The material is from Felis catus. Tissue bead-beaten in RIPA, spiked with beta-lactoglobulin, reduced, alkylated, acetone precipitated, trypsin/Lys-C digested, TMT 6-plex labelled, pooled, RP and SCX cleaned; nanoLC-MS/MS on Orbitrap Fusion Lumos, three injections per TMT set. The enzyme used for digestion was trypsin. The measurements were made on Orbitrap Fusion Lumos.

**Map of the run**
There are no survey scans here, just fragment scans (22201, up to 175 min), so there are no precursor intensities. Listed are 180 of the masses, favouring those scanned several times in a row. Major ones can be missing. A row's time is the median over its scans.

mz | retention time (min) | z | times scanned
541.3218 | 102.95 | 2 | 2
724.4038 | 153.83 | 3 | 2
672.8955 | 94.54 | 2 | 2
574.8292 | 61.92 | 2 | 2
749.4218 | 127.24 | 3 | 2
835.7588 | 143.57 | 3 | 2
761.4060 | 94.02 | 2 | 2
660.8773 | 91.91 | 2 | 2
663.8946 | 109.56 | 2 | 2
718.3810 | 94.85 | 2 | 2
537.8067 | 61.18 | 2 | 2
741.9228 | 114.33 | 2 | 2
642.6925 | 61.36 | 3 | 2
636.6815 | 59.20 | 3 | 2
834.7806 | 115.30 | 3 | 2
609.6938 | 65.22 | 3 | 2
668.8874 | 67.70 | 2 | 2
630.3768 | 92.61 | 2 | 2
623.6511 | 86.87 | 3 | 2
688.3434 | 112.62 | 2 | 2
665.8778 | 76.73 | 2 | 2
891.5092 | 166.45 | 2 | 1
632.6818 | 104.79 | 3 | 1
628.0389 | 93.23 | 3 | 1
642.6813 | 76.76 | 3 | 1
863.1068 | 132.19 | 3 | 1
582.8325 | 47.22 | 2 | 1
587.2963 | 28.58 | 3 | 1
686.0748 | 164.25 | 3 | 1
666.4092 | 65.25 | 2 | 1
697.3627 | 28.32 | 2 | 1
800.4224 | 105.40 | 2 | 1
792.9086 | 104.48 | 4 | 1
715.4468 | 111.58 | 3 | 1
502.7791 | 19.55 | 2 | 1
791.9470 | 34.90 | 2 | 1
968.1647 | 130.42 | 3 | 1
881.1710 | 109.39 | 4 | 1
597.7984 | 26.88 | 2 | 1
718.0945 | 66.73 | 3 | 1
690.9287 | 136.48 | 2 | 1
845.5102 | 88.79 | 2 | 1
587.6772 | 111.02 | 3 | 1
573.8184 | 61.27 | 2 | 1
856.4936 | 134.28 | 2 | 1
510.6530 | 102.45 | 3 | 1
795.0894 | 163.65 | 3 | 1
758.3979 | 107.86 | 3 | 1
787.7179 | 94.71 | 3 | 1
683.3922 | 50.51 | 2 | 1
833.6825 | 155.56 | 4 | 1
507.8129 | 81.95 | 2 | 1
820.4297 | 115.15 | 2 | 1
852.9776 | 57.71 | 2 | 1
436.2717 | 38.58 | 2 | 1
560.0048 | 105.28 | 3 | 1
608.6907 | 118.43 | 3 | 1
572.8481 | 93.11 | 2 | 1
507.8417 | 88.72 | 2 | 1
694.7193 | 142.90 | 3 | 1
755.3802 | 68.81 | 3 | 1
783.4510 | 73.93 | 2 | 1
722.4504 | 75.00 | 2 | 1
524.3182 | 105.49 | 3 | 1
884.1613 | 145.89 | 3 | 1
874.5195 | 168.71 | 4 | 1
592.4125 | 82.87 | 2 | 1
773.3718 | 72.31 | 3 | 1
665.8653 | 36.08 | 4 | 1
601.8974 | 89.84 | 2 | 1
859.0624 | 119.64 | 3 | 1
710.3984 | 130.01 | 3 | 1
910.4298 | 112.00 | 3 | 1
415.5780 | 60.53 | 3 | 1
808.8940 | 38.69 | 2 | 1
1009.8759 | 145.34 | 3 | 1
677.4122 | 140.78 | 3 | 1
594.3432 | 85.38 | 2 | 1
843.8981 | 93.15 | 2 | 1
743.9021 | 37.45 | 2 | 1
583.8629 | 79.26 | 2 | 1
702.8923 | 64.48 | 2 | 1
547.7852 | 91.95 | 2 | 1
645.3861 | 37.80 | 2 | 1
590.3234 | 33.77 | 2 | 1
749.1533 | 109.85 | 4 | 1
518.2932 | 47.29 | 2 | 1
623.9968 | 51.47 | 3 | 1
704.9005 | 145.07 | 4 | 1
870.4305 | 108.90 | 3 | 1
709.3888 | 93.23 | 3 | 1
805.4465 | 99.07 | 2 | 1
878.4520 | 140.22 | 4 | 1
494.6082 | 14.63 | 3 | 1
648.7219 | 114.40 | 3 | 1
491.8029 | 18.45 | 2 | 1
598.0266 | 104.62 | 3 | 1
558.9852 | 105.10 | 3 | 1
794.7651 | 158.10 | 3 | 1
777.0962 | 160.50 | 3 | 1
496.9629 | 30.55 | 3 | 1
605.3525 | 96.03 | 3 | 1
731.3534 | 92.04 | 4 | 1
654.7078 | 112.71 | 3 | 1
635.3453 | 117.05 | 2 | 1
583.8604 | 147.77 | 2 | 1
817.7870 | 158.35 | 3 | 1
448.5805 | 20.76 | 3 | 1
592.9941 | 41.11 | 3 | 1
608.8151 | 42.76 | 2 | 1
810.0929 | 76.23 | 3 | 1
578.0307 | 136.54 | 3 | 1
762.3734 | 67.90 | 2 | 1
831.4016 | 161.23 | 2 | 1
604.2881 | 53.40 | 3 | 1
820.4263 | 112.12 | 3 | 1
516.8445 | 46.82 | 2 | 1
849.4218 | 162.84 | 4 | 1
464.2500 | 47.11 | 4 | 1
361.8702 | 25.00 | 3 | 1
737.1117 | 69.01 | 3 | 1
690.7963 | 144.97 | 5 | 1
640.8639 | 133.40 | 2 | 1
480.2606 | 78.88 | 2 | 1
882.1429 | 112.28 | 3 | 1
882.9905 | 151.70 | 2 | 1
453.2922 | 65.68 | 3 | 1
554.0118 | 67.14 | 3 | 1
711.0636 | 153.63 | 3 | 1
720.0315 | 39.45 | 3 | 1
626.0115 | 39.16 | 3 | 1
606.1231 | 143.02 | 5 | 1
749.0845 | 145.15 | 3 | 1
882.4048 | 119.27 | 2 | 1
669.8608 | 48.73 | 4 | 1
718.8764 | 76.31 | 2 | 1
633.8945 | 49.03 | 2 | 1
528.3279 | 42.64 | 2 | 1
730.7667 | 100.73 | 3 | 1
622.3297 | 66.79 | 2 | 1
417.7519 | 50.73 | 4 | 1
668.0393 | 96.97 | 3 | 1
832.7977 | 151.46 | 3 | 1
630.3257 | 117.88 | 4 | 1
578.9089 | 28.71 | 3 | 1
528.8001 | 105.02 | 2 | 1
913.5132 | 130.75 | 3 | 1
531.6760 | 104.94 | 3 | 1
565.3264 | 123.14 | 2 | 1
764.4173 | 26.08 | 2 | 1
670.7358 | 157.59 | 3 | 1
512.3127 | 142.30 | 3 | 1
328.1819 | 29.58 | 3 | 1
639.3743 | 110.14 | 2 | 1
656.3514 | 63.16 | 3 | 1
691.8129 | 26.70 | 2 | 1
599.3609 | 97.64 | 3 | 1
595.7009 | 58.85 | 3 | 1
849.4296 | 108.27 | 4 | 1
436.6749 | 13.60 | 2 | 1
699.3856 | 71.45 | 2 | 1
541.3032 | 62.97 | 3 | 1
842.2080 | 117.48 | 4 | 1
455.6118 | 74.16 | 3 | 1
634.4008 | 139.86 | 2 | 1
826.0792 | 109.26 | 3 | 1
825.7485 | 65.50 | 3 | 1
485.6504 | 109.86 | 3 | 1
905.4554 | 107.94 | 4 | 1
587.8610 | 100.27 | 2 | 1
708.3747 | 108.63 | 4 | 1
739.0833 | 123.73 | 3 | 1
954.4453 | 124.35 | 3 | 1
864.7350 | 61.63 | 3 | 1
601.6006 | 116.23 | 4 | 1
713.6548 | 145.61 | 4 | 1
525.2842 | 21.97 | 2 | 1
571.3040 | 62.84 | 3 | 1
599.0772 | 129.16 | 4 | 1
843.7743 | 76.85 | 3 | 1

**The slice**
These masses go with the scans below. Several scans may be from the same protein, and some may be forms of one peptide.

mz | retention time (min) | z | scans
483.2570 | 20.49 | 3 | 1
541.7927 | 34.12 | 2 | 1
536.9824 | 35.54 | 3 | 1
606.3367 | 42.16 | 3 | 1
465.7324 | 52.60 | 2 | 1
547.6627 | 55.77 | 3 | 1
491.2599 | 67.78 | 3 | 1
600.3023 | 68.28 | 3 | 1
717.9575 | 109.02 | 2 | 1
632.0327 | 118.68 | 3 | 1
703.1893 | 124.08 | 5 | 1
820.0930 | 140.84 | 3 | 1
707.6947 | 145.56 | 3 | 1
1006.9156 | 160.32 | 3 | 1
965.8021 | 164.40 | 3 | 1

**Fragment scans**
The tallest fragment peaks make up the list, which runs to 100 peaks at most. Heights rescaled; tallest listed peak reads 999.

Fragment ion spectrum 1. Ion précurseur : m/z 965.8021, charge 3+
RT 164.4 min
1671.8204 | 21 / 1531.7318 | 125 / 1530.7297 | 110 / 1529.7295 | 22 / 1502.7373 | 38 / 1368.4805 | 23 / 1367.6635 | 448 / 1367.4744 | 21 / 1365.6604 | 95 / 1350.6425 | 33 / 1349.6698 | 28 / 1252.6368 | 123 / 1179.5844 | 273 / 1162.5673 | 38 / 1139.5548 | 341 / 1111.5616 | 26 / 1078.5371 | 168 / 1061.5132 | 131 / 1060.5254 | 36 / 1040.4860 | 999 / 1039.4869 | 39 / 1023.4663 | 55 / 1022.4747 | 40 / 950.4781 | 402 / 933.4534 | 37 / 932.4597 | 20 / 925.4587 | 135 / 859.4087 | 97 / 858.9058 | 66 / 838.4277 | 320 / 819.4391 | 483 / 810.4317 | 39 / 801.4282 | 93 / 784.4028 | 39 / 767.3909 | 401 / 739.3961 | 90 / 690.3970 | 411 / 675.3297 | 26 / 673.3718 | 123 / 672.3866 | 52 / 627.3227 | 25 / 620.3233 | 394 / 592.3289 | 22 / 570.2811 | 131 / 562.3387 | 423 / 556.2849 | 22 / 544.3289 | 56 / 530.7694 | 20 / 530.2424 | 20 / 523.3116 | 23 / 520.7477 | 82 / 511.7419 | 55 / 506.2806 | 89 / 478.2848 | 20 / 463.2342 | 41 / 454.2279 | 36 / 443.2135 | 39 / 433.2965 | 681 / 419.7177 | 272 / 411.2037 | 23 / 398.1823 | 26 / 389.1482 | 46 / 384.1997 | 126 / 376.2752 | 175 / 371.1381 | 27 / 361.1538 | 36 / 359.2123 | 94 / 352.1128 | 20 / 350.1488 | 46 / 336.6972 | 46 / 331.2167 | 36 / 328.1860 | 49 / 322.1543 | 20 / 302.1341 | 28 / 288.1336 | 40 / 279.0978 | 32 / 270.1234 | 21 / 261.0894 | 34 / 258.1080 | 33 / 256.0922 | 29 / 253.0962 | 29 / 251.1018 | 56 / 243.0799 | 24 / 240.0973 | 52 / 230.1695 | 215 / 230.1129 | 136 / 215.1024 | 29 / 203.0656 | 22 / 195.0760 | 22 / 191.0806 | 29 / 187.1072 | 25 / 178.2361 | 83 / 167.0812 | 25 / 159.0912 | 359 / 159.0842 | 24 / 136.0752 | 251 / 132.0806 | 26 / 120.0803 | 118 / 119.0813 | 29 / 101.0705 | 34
Peptide: (+229.16)-EFNFASDVLDYWTQMEQEGK(+229.16)
Certainty: very high, 99%
Protein: medium-chain acyl-CoA ligase (ACSM1, A0ABI7Z394)
Peak annotations:
1040.4860 b7
433.2965 y2
819.4391 y5
1367.6635 b10
562.3387 y3
690.3970 y4
950.4781 y6
767.3909 b4
620.3233 b3
159.0912 W immonium
1139.5548 b8
838.4277 b5
1179.5844 y8
136.0752 Y immonium
230.1695 intact tag
376.2752 y1
1078.5371 y7
230.1129 internal TQ
925.4587 b6
1061.5132 y7-NH3
1531.7318 b11 isotope
673.3718 y4-NH3
1252.6368 b9
120.0803 F immonium
1530.7297 b11
1365.6604 y9
359.2123 b1
801.4282 y5-H2O
739.3961 a4
506.2806 b2
251.1018 internal DY-CO
544.3289 y3-H2O
1023.4663 b7-NH3
672.3866 y4-H2O
240.0973 internal EQ-H2O
328.1860 internal DVL
389.1482 internal QME
350.1488 internal YW
336.6972 y4-H2O++
1022.4747 b7-H2O
288.1336 internal WT
810.4317 a5
443.2135 internal DVLD
1502.7373 a11
1162.5673 y8-NH3
933.4534 y6-NH3
361.1538 internal TQM
331.2167 a1
1060.5254 y7-H2O
101.0705 Q immonium
261.0894 internal ME
1350.6425 b10-NH3
258.1080 internal EQ
279.0978 internal DY
215.1024 internal DV
302.1341 internal SDV
371.1381 internal QME-H2O
1111.5616 a8
187.1072 internal DV-CO
243.0799 internal ME-H2O
203.0656 internal SD
592.3289 a3
270.1234 internal WT-H2O
478.2848 a2
322.1543 internal YW-CO
530.7694 y7-H2O++

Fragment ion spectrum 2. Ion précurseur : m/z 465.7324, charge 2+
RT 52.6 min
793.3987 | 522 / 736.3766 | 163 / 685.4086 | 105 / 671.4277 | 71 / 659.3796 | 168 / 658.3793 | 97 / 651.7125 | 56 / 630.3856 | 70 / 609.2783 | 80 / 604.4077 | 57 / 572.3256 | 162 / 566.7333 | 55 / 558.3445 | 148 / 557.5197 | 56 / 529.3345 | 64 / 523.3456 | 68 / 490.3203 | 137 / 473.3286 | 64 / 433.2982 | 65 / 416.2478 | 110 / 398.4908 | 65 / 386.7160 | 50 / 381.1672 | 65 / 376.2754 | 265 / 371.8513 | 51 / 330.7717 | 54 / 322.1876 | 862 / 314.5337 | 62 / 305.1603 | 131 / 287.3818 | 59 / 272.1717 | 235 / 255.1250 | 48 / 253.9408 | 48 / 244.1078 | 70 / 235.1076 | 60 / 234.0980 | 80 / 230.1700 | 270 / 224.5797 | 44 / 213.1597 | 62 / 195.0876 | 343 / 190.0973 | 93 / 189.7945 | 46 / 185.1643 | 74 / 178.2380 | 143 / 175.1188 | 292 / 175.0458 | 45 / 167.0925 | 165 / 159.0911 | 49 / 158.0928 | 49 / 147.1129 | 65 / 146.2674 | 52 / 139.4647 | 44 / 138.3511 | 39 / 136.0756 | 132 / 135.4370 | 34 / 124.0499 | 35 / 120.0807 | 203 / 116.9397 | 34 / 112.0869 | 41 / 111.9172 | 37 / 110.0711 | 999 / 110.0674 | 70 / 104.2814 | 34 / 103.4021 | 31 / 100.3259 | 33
Peptide: HGWLDFR
Certainty: high, 95%
Protein: medium-chain acyl-CoA ligase (ACSM1, A0ABI7Z394)
Peak annotations:
110.0711 H immonium
322.1876 y2
793.3987 y6
195.0876 b2
175.1188 y1
120.0807 F immonium
167.0925 a2
736.3766 y5
305.1603 y2-NH3
609.2783 b5
244.1078 internal GW
381.1672 b3
158.0928 y1-NH3
159.0911 W immonium
112.0869 R-NH3 immonium

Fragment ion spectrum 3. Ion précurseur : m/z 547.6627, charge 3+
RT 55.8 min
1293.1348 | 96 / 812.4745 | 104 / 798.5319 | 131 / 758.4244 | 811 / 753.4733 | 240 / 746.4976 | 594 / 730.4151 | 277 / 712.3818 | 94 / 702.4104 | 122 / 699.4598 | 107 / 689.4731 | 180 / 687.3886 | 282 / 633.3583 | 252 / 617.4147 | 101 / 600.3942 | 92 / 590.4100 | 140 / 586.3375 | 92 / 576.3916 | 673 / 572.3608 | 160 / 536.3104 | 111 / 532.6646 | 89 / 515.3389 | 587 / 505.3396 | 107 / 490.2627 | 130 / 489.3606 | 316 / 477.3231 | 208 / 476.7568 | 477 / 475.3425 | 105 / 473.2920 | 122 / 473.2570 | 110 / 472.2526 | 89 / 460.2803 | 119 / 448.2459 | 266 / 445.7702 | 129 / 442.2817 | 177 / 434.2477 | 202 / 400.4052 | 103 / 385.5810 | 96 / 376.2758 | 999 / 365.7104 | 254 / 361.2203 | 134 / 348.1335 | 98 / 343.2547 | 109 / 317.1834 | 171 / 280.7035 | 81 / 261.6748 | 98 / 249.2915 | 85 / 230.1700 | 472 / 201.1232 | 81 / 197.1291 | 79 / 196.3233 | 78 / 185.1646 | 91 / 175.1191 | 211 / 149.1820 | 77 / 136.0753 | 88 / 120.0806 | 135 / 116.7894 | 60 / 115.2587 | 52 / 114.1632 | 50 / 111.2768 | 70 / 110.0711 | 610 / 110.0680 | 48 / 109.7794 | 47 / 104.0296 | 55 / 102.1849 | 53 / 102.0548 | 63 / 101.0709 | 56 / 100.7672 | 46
Peptide: (+229.16)-QDLTAHGISIK(+229.16)
Certainty: very high, 99%
Protein: cysteine--tRNA ligase (CARS2, A0ABI7WHH2)
Peak annotations:
376.2758 y1
758.4244 b5
576.3916 y3
110.0711 H immonium
746.4976 y5
476.7568 b7++
230.1700 intact tag
489.3606 y2
687.3886 b4
448.2459 b6++
633.3583 b10++
689.4731 y4
442.2817 y6++
473.2570 b2
586.3375 b3
201.1232 internal IS
101.0709 Q immonium

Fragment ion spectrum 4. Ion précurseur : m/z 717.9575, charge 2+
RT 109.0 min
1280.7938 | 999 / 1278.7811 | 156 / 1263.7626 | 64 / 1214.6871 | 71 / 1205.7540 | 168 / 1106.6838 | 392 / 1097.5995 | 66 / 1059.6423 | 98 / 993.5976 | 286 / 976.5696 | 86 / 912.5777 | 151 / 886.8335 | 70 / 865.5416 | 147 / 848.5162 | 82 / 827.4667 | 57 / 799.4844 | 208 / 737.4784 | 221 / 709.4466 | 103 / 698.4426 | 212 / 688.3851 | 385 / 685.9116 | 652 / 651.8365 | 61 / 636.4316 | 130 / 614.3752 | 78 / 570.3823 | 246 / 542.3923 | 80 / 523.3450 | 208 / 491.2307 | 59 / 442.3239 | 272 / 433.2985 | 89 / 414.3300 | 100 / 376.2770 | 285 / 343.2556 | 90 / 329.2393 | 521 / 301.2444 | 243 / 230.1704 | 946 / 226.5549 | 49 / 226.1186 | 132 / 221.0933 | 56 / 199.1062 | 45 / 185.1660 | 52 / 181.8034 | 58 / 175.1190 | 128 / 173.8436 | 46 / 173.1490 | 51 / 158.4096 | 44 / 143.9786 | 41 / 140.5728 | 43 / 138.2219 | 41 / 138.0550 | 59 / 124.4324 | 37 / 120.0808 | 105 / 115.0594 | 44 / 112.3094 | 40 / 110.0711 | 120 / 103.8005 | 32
Peptide: (+229.16)-VIQQTLFK(+229.16)
Certainty: very high, 99%
Protein: medium-chain acyl-CoA ligase (ACSM1, A0ABI7Z394)
Peak annotations:
230.1704 intact tag
329.2393 b1
1106.6838 y7
993.5976 y6
376.2770 y1
442.3239 b2
570.3823 b3
301.2444 a1
737.4784 y4
698.4426 b4
799.4844 b5
523.3450 y2
912.5777 b6
865.5416 y5
636.4316 y3
120.0808 F immonium
709.4466 prec-NH3++
414.3300 a2
1059.6423 b7
976.5696 y6-NH3
848.5162 y5-NH3
542.3923 a3

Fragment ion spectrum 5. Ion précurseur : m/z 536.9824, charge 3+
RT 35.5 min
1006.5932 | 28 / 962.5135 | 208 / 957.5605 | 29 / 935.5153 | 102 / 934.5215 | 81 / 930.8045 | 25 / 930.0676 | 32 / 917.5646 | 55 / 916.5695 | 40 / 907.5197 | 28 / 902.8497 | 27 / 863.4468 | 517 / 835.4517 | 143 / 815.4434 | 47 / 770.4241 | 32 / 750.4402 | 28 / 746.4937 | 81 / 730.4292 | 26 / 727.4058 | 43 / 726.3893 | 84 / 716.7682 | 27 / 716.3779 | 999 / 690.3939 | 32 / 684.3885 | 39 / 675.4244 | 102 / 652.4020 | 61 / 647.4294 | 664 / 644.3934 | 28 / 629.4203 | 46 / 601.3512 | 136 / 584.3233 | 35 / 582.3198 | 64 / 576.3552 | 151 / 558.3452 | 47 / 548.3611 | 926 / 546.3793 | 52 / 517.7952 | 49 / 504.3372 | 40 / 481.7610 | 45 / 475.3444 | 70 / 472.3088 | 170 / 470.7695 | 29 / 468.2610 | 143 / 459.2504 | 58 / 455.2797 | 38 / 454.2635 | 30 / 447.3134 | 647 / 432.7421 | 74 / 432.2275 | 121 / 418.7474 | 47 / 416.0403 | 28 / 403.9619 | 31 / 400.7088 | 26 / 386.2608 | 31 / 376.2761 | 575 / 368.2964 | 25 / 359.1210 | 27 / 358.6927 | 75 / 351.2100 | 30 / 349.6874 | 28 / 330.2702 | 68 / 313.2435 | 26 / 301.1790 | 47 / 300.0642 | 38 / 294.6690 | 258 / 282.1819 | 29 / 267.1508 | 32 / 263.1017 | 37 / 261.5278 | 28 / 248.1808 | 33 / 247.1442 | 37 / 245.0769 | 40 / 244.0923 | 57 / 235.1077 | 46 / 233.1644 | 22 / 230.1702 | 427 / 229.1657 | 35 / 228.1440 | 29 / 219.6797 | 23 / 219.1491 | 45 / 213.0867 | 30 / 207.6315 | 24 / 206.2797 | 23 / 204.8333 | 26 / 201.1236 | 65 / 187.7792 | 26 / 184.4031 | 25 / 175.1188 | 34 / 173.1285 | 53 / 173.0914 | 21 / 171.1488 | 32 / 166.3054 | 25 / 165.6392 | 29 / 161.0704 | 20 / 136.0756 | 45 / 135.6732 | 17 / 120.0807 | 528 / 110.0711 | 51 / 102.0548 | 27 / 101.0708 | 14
Peptide: K(+229.16)NEDFVVTAK(+229.16)
Certainty: high, 90%
Protein: Complement C3 (C3, A0ABI8ASK7)
Peak annotations:
716.3779 b4
548.3611 y3
647.4294 y4
447.3134 y2
376.2761 y1
120.0807 F immonium
863.4468 b5
230.1702 intact tag
962.5135 b6
472.3088 b2
835.4517 a5
601.3512 b3
432.2275 b5++
746.4937 y5
934.5215 a6
358.6927 b4++
330.2702 a1
201.1236 internal VT
244.0923 internal NE
173.1285 internal VT-CO
301.1790 b3++
629.4203 y4-H2O
235.1077 internal DF-CO
219.1491 internal FV-CO
481.7610 b6++
245.0769 internal ED
455.2797 b2-NH3
263.1017 internal DF
247.1442 internal FV
584.3233 b3-NH3
228.1440 b2-NH3++
349.6874 b4-H2O++
359.1210 internal NED
102.0548 E immonium
173.0914 internal TA

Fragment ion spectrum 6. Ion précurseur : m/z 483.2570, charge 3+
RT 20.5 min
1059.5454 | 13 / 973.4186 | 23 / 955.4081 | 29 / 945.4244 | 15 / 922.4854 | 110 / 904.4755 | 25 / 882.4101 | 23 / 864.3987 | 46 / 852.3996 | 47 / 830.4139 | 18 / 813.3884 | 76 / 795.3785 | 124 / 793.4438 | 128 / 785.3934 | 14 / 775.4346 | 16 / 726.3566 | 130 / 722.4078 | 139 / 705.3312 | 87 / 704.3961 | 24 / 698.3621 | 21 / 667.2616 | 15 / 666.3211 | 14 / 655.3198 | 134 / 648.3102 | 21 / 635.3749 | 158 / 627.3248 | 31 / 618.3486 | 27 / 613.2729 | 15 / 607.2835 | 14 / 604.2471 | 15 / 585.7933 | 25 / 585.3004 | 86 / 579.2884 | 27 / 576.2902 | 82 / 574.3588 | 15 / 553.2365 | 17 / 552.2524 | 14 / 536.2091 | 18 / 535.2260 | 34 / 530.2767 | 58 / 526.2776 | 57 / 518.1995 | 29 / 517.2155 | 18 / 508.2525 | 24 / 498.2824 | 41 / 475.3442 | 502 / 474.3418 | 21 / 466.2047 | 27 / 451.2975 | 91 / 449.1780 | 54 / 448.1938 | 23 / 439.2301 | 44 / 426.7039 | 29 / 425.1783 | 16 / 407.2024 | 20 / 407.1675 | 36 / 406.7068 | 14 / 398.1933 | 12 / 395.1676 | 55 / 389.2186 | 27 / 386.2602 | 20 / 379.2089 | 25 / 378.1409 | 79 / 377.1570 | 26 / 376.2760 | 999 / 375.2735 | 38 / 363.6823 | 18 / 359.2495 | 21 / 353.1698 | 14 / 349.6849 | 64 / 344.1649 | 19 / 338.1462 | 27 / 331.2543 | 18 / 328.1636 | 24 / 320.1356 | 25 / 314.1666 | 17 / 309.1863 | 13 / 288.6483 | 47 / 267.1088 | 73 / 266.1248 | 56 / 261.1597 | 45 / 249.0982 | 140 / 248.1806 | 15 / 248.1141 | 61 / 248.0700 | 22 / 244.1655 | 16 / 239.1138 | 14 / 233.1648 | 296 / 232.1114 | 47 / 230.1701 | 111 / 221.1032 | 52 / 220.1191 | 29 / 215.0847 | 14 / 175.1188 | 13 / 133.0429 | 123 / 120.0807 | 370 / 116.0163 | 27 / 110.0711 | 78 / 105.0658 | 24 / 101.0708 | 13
Peptide: FIQHEASC(+57.02)VK(+229.16)
Certainty: very high, 99%
Protein: Complement C3 (C3, A0ABI8ASK7)
Peak annotations:
376.2760 y1
475.3442 y2
120.0807 F immonium
233.1648 a2
635.3749 y3
249.0982 internal HE-H2O
722.4078 y4
655.3198 b5
726.3566 b6
793.4438 y5
795.3785 b7-H2O
133.0429 C(cam) immonium
230.1701 intact tag
922.4854 y6
585.3004 y8-H2O++
110.0711 H immonium
813.3884 b7
267.1088 internal HE
530.2767 y7++
526.2776 b4
266.1248 internal QH
395.1676 internal QHE
261.1597 b2
498.2824 a4
627.3248 a5
955.4081 b8-H2O
618.3486 y3-NH3
338.1462 internal HEA
466.2047 internal QHEA
389.2186 b3
377.1570 internal QHE-H2O
904.4755 y6-H2O
585.7933 y8-NH3++
320.1356 internal HEA-H2O
379.2089 internal IQH
508.2525 internal IQHE
704.3961 y4-H2O
328.1636 b5++
973.4186 b8
248.0700 internal SC(+57.02)
698.3621 a6
359.2495 y1-NH3
407.2024 b7++
363.6823 b6++
775.4346 y5-H2O
425.1783 internal HEAS
945.4244 a8
785.3934 a7
239.1138 internal HE-CO
1059.5454 y7
101.0708 Q immonium
398.1933 b7-H2O++

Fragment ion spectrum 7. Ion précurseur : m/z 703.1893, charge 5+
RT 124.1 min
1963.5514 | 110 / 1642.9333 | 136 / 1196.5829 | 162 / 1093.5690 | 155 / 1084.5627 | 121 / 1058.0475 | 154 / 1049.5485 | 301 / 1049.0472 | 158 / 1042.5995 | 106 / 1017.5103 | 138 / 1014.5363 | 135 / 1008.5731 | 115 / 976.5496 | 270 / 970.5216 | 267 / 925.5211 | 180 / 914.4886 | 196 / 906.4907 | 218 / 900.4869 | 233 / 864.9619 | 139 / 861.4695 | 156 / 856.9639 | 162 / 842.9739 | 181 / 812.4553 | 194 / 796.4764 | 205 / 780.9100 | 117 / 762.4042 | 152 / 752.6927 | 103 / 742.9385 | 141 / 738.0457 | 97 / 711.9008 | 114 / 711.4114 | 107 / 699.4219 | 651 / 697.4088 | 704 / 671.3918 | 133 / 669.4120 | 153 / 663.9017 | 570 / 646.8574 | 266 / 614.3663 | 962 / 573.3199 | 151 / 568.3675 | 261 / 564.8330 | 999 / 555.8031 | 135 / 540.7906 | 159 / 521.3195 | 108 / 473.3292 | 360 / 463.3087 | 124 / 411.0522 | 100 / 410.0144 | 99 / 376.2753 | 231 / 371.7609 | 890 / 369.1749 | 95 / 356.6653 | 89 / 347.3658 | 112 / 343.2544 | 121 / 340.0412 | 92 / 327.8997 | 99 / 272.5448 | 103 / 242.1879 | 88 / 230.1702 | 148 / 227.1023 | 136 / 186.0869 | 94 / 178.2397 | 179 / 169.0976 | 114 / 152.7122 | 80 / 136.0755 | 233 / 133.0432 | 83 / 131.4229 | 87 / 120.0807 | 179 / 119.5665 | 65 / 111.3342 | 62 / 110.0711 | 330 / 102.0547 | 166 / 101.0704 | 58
Peptide: (+229.16)-IGPAEVENALAEHPAVAESAVVSSPDPIRK(+229.16)
Certainty: very high, 99%
Protein: medium-chain acyl-CoA ligase (ACSM1, A0ABI7Z394)
Peak annotations:
564.8330 y8++
614.3663 y9++
371.7609 y4++
697.4088 b5
699.4219 y11++
663.9017 y10++
110.0711 H immonium
1049.5485 b19-NH3++
976.5496 y17++
568.3675 b4
376.2753 y1
796.4764 b6
914.4886 b16++
842.9739 y14++
925.5211 b7
102.0547 E immonium
1049.0472 b19-H2O++
1093.5690 b20++
1058.0475 b19++
669.4120 a5
230.1702 intact tag
742.9385 y12++
864.9619 b15++
1014.5363 b18++
343.2544 b1
1084.5627 b20-H2O++
780.9100 b13++
169.0976 internal PA
521.3195 y7++
186.0869 internal NA

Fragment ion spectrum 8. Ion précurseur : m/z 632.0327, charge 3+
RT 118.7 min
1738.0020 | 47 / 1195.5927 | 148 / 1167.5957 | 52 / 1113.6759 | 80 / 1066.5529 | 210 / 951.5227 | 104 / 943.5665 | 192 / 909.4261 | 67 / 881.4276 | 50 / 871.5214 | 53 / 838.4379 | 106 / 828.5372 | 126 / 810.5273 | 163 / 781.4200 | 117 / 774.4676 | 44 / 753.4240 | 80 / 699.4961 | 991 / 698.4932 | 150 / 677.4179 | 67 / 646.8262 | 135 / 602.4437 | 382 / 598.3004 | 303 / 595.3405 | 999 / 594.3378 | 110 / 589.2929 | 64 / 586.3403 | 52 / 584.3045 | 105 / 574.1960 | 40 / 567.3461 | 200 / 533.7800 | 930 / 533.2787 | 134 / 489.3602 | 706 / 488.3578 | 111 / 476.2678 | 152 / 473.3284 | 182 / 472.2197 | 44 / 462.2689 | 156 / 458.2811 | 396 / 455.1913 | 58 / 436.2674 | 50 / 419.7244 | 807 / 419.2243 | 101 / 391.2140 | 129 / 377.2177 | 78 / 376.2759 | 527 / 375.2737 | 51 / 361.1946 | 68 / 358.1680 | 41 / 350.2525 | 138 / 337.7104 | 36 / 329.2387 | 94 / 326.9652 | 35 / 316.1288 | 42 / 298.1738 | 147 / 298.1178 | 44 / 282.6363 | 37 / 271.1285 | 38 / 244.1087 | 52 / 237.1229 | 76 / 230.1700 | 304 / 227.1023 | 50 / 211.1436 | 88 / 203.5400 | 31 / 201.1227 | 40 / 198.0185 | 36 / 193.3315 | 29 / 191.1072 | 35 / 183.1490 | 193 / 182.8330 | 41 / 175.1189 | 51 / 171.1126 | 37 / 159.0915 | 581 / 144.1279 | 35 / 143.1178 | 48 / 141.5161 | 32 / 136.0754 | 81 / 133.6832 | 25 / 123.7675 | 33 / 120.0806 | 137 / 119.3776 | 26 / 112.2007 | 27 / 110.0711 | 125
Peptide: (+229.16)-VEHWGLDEPLLK(+229.16)
Certainty: very high, 99%
Protein: MHC class II antigen alpha chain (Feca-DRA, C6ZK73)
Peak annotations:
595.3405 b3
699.4961 y4
533.7800 b7++
419.7244 b5++
489.3602 y2
159.0915 W immonium
376.2759 y1
458.2811 b2
602.4437 y3
230.1700 intact tag
598.3004 b8++
1066.5529 b7
567.3461 a3
183.1490 internal PL-CO
943.5665 y6
810.5273 y5-H2O
476.2678 b6++
1195.5927 b8
298.1738 b3++
350.2525 y4++
646.8262 b9++
391.2140 b4++
828.5372 y5
110.0711 H immonium
781.4200 b4
838.4379 b5
951.5227 b6
329.2387 b1
211.1436 internal PL
753.4240 a4
1113.6759 y8
589.2929 b8-H2O++
244.1087 internal WG
1167.5957 a8
227.1023 internal EP
143.1178 internal GL-CO
472.2197 internal WGLD
171.1126 internal GL

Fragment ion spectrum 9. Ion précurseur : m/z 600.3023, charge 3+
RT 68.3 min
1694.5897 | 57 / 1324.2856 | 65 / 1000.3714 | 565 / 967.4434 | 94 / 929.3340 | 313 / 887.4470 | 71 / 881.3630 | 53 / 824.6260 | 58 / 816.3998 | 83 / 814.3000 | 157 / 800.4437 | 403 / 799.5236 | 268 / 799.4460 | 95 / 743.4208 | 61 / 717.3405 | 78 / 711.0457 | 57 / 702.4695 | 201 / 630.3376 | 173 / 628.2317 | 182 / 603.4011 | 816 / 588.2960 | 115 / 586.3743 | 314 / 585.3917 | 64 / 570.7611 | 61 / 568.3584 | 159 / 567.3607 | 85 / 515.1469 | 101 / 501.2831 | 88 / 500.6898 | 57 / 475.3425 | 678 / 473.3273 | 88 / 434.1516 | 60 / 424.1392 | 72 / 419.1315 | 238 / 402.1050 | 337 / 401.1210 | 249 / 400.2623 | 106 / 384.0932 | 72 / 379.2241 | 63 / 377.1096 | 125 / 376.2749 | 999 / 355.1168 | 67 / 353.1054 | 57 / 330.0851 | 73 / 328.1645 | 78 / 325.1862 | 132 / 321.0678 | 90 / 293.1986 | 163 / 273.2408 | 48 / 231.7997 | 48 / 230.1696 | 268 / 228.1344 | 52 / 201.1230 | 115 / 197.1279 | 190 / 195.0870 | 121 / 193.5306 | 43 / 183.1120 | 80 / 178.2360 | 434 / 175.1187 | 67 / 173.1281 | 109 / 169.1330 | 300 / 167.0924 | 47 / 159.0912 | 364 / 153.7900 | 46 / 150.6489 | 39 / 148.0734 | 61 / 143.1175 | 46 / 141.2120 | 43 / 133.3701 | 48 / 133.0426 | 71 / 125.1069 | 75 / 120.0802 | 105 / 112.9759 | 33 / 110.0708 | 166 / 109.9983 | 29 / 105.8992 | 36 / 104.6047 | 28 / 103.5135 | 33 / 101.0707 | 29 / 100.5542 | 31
Peptide: GHC(+57.02)C(+57.02)LWDAPVQVK(+229.16)
Certainty: very high, 99%
Protein: Uromodulin (UMOD, A0ABI7Z939)
Peak annotations:
376.2749 y1
603.4011 y3
475.3425 y2
1000.3714 b8
159.0912 W immonium
586.3743 y3-NH3
929.3340 b7
169.1330 internal PV-CO
230.1696 intact tag
799.5236 y5
702.4695 y4
197.1279 internal PV
628.2317 b5
110.0708 H immonium
325.1862 internal PVQ
195.0870 b2
400.2623 y5++
515.1469 b4
321.0678 internal C(+57.02)C(+57.02)
133.0426 C(cam) immonium
355.1168 b3
585.3917 y3-H2O
434.1516 internal C(+57.02)C(+57.02)L
500.6898 b8++
228.1344 internal VQ
167.0924 a2
101.0707 Q immonium

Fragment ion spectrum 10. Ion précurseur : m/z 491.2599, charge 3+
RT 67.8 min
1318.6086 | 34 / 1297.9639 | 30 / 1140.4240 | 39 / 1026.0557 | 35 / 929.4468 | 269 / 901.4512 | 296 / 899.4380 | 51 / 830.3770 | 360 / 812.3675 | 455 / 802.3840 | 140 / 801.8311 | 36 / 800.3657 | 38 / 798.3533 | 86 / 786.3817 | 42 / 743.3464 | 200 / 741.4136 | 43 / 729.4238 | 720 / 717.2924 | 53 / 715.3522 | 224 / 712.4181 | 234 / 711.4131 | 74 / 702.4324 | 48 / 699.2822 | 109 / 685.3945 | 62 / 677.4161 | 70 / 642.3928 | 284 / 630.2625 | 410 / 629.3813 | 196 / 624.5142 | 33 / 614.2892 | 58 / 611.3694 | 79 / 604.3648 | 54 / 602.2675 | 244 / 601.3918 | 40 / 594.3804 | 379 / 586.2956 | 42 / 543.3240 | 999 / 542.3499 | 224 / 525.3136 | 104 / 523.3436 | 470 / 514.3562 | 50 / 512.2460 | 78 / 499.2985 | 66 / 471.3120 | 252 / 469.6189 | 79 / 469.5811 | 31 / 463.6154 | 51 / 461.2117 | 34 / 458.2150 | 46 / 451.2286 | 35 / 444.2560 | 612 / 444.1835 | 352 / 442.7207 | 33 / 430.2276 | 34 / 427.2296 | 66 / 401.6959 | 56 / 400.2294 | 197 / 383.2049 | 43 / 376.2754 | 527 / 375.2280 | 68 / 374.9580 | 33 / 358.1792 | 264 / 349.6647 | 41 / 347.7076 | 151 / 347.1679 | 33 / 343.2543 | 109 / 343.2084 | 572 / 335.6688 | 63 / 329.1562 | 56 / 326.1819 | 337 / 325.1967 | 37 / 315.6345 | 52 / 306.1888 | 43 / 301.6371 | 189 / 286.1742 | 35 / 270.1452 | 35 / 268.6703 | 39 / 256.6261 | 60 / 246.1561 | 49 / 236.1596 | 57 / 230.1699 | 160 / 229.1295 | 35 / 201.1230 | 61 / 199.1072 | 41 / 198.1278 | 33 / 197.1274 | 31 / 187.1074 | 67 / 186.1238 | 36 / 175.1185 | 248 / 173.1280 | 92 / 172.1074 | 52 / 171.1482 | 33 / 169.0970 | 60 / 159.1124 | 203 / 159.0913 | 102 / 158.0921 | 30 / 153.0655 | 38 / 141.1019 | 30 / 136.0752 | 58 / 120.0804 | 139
Peptide: GDRDWISVVTPAR
Certainty: very high, 99%
Protein: Uromodulin (UMOD, A0ABI7Z939)
Peak annotations:
543.3240 y5
729.4238 y7
444.2560 y4
343.2084 y3
812.3675 b7-H2O
630.2625 b5
830.3770 b7
444.1835 b4
326.1819 y3-NH3
901.4512 a8
642.3928 y6
929.4468 b8
175.1185 y1
602.2675 a5
715.3522 a6
159.1124 internal SV-CO
743.3464 b6
802.3840 a7
525.3136 y5-H2O
159.0913 W immonium
173.1280 internal IS-CO
711.4131 y7-H2O
187.1074 internal SV
427.2296 y4-NH3
201.1230 internal IS
169.0970 internal PA
329.1562 b3
315.6345 b5++
172.1074 y3++
246.1561 y2
458.2150 internal RDW
199.1072 internal TP
325.1967 y3-H2O
286.1742 internal SVV
229.1295 y2-NH3
270.1452 internal TPA
141.1019 internal PA-CO
158.0921 y1-NH3

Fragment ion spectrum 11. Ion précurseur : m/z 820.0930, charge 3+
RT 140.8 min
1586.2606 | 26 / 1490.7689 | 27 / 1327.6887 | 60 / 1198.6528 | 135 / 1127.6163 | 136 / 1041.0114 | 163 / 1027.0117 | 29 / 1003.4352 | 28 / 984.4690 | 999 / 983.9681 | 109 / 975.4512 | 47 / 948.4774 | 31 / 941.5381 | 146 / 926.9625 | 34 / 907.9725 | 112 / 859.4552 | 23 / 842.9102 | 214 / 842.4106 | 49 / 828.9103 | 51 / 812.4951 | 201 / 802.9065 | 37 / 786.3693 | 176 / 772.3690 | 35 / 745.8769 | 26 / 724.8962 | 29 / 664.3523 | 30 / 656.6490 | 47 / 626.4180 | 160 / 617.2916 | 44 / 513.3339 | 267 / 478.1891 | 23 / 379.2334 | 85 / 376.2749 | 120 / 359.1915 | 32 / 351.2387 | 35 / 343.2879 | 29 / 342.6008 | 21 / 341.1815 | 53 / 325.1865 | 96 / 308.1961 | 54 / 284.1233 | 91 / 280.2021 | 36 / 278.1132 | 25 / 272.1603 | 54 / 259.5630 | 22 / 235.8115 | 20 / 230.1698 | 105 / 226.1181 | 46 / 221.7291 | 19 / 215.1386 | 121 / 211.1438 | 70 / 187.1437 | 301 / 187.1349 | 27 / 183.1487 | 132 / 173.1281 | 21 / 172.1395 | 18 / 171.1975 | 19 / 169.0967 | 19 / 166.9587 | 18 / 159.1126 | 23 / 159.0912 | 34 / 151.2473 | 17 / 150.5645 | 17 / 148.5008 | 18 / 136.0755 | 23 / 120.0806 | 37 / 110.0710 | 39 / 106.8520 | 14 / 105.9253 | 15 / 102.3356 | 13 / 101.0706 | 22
Peptide: TLGSVGEPINYEAWEWLHK(+229.16)
Certainty: very high, 99%
Protein: Acetyl-coenzyme A synthetase (ACSS1, A0ABI7VY41)
Peak annotations:
187.1437 a2
513.3339 y2
812.4951 y4
626.4180 y3
941.5381 y5
1127.6163 y6
1198.6528 y7
215.1386 b2
376.2749 y1
907.9725 y12++
230.1698 intact tag
325.1865 internal PIN
284.1233 internal GEP
1327.6887 y8
272.1603 b3
341.1815 b4-H2O
617.2916 internal PINYE
110.0710 H immonium
802.9065 y10++
159.0912 W immonium
359.1915 b4
664.3523 y8++
1490.7689 y9
745.8769 y9++
478.1891 internal NYEA
136.0755 Y immonium

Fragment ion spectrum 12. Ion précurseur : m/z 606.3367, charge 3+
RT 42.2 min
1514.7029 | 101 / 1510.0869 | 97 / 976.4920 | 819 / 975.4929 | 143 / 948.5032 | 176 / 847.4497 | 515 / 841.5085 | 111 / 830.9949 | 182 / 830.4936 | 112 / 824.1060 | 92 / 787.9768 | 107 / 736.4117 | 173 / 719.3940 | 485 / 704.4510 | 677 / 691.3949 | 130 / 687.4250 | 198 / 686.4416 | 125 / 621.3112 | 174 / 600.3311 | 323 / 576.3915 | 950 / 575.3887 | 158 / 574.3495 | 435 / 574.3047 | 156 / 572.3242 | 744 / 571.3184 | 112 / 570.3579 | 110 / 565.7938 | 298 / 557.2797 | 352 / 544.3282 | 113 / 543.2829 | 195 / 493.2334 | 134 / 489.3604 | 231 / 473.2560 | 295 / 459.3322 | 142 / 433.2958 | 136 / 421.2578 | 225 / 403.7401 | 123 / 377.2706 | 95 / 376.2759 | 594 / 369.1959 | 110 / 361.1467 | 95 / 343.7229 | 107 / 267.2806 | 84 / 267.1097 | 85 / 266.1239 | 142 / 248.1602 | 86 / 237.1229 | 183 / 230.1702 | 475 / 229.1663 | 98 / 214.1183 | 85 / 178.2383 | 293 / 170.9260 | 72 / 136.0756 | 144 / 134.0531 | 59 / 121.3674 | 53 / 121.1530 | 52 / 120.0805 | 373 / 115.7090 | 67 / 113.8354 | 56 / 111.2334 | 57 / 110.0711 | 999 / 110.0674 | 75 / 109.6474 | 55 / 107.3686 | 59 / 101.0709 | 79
Peptide: (+229.16)-ENVFQEHQSLK(+229.16)
Certainty: very high, 99%
Protein: SH3 domain-containing protein (CTTN, A0ABI8AHT1)
Peak annotations:
110.0711 H immonium
576.3915 y3
976.4920 b6
572.3242 b3
704.4510 y4
376.2759 y1
847.4497 b5
719.3940 b4
230.1702 intact tag
120.0805 F immonium
557.2797 b7++
600.3311 prec-H2O+++
473.2560 b2
489.3604 y2
421.2578 y5++
687.4250 y4-NH3
948.5032 a6
621.3112 b8++
266.1239 internal HQ
691.3949 a4
686.4416 y4-H2O
544.3282 a3
841.5085 y5
343.7229 y4-H2O++
214.1183 internal NV
267.1097 internal EH
101.0709 Q immonium

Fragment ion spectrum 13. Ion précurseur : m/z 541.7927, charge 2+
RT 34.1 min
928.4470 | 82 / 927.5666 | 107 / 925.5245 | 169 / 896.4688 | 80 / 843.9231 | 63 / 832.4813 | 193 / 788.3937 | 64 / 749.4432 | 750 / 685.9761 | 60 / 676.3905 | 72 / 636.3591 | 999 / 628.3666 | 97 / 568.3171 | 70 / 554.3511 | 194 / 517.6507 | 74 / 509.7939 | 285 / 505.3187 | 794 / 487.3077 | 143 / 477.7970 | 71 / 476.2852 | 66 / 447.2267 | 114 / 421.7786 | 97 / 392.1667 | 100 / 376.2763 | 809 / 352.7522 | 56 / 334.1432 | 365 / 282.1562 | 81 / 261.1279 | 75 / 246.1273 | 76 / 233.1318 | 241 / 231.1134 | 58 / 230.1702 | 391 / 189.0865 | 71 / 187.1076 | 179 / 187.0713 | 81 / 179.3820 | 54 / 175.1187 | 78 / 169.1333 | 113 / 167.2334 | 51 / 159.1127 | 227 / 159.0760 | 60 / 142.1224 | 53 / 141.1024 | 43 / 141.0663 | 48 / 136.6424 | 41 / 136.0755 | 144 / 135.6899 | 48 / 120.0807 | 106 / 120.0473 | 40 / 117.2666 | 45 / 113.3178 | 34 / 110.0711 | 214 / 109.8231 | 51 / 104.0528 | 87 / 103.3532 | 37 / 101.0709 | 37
Peptide: SVM(+15.99)LMEK(+229.16)
Certainty: very high, 98%
Protein: Complement C3 (C3, A0ABI8ASK7)
Peak annotations:
636.3591 y3
376.2763 y1
505.3187 y2
749.4432 y4
230.1702 intact tag
334.1432 b3
509.7939 prec-CH4SO++
233.1318 internal M(+15.99)L-CO
159.1127 a2
832.4813 y5-CH4SO
187.1076 b2
487.3077 y2-H2O
447.2267 b4
392.1667 internal M(+15.99)LM
104.0528 M immonium
261.1279 internal M(+15.99)L

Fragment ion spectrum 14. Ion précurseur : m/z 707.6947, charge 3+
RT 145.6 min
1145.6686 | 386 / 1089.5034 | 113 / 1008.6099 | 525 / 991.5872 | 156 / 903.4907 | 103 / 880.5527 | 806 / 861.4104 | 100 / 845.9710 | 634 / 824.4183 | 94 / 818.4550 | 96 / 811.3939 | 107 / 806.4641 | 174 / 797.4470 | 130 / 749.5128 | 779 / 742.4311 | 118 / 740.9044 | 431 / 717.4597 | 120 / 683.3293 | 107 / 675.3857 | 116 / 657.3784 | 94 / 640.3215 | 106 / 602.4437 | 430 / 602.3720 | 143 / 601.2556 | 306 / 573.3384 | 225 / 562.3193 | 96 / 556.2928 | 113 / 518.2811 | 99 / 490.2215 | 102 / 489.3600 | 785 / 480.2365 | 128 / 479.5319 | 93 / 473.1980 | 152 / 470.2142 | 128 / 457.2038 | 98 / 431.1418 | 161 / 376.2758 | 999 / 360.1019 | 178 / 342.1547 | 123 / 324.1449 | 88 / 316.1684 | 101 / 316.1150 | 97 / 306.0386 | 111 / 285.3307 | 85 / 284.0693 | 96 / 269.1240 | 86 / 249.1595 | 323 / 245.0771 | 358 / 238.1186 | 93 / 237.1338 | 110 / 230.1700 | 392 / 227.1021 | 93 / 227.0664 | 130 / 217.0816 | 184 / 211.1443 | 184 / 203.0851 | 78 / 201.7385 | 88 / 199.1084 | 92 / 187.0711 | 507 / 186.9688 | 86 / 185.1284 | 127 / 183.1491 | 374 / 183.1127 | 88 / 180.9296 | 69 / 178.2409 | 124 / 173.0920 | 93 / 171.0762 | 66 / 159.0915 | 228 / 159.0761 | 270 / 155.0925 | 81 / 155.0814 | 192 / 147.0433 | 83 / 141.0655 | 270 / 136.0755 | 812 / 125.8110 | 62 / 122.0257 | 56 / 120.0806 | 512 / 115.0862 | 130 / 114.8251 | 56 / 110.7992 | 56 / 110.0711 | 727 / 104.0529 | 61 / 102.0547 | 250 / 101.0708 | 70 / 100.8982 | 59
Peptide: ADEDPIMGFHQMFLLK(+229.16)
Certainty: very high, 99%
Protein: NTF2-related export protein (NUTF2, A0ABI7W8F0)
Peak annotations:
376.2758 y1
880.5527 y5
489.3600 y2
749.5128 y4
110.0711 H immonium
845.9710 y12++
1008.6099 y6
120.0806 F immonium
187.0711 b2
740.9044 y10++
602.4437 y3
230.1700 intact tag
1145.6686 y7
183.1491 internal PI-CO
245.0771 internal DE
159.0761 a2
102.0547 E immonium
573.3384 y7++
211.1443 internal PI
217.0816 internal DE-CO
360.1019 internal DED
431.1418 b4
991.5872 y6-NH3
473.1980 internal MGFH
797.4470 y11++
227.0664 internal DE-H2O
470.2142 internal GFHQ
342.1547 internal GFH
675.3857 y9++
683.3293 internal PIMGFH
903.4907 y13++
316.1150 b3
101.0708 Q immonium
104.0529 M immonium

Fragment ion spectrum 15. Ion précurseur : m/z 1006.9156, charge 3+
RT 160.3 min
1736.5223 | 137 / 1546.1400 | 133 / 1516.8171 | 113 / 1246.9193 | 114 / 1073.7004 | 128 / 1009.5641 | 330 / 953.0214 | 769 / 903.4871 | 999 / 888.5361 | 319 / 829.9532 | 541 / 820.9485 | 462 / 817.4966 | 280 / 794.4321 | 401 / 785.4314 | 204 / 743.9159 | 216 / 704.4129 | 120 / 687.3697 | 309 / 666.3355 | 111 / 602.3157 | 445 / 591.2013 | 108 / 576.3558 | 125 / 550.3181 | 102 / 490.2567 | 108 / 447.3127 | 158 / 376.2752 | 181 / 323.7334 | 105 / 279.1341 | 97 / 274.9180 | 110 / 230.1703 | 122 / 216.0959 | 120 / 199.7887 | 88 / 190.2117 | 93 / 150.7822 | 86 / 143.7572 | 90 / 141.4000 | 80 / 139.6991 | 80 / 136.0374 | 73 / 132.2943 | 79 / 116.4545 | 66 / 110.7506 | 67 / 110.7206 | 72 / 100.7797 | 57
Peptide: (+229.16)-ENEEK(+229.16)DVALTAFVLIALQEAK(+229.16)
Certainty: very high, 99%
Protein: Complement C3 (C3, A0ABI8ASK7)
Peak annotations:
903.4871 b12++
953.0214 b13++
829.9532 b11++
820.9485 b11-H2O++
602.3157 b6++
794.4321 b10++
1009.5641 b14++
888.5361 y6
687.3697 b8++
817.4966 y5
743.9159 b9++
785.4314 b10-H2O++
376.2752 y1
447.3127 y2
576.3558 y3
230.1703 intact tag
704.4129 y4

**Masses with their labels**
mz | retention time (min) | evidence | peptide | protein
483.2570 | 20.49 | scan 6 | FIQHEASC(+57.02)VK(+229.16) | Complement C3 (A0ABI8ASK7)
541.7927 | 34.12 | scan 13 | SVM(+15.99)LMEK(+229.16) | Complement C3 (A0ABI8ASK7)
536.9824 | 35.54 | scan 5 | K(+229.16)NEDFVVTAK(+229.16) | Complement C3 (A0ABI8ASK7)
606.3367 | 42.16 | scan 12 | (+229.16)-ENVFQEHQSLK(+229.16) | CTTN
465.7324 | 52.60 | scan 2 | HGWLDFR | ACSM1
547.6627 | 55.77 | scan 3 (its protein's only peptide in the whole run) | (+229.16)-QDLTAHGISIK(+229.16) | CARS2 (rests on one peptide)
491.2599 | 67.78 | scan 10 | GDRDWISVVTPAR | UMOD
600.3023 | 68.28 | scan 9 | GHC(+57.02)C(+57.02)LWDAPVQVK(+229.16) | UMOD
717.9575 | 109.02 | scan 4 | (+229.16)-VIQQTLFK(+229.16) | ACSM1
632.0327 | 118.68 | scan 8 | (+229.16)-VEHWGLDEPLLK(+229.16) | Feca-DRA
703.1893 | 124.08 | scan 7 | (+229.16)-IGPAEVENALAEHPAVAESAVVSSPDPIRK(+229.16) | ACSM1
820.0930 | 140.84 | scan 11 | TLGSVGEPINYEAWEWLHK(+229.16) | ACSS1
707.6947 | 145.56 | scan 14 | ADEDPIMGFHQMFLLK(+229.16) | NUTF2
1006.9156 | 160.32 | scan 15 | (+229.16)-ENEEK(+229.16)DVALTAFVLIALQEAK(+229.16) | Complement C3 (A0ABI8ASK7)
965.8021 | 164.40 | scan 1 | (+229.16)-EFNFASDVLDYWTQMEQEGK(+229.16) | ACSM1

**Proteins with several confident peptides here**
- Scans 1, 2, 4 and 7: 4 peptides of medium-chain acyl-CoA ligase (ACSM1, A0ABI7Z394). These scans cover residues 48-67, 194-200, 301-308 and 479-508 of its 577 residues.
- Scans 5, 6, 13 and 15: 4 peptides of Complement C3 (C3, A0ABI8ASK7). These scans cover residues 673-679, 714-723, 1136-1156 and 1404-1413 of its 1741 residues.
- Scans 9 and 10: 2 peptides of Uromodulin (UMOD, A0ABI7Z939). These scans cover residues 255-267 and 374-386 of its 642 residues.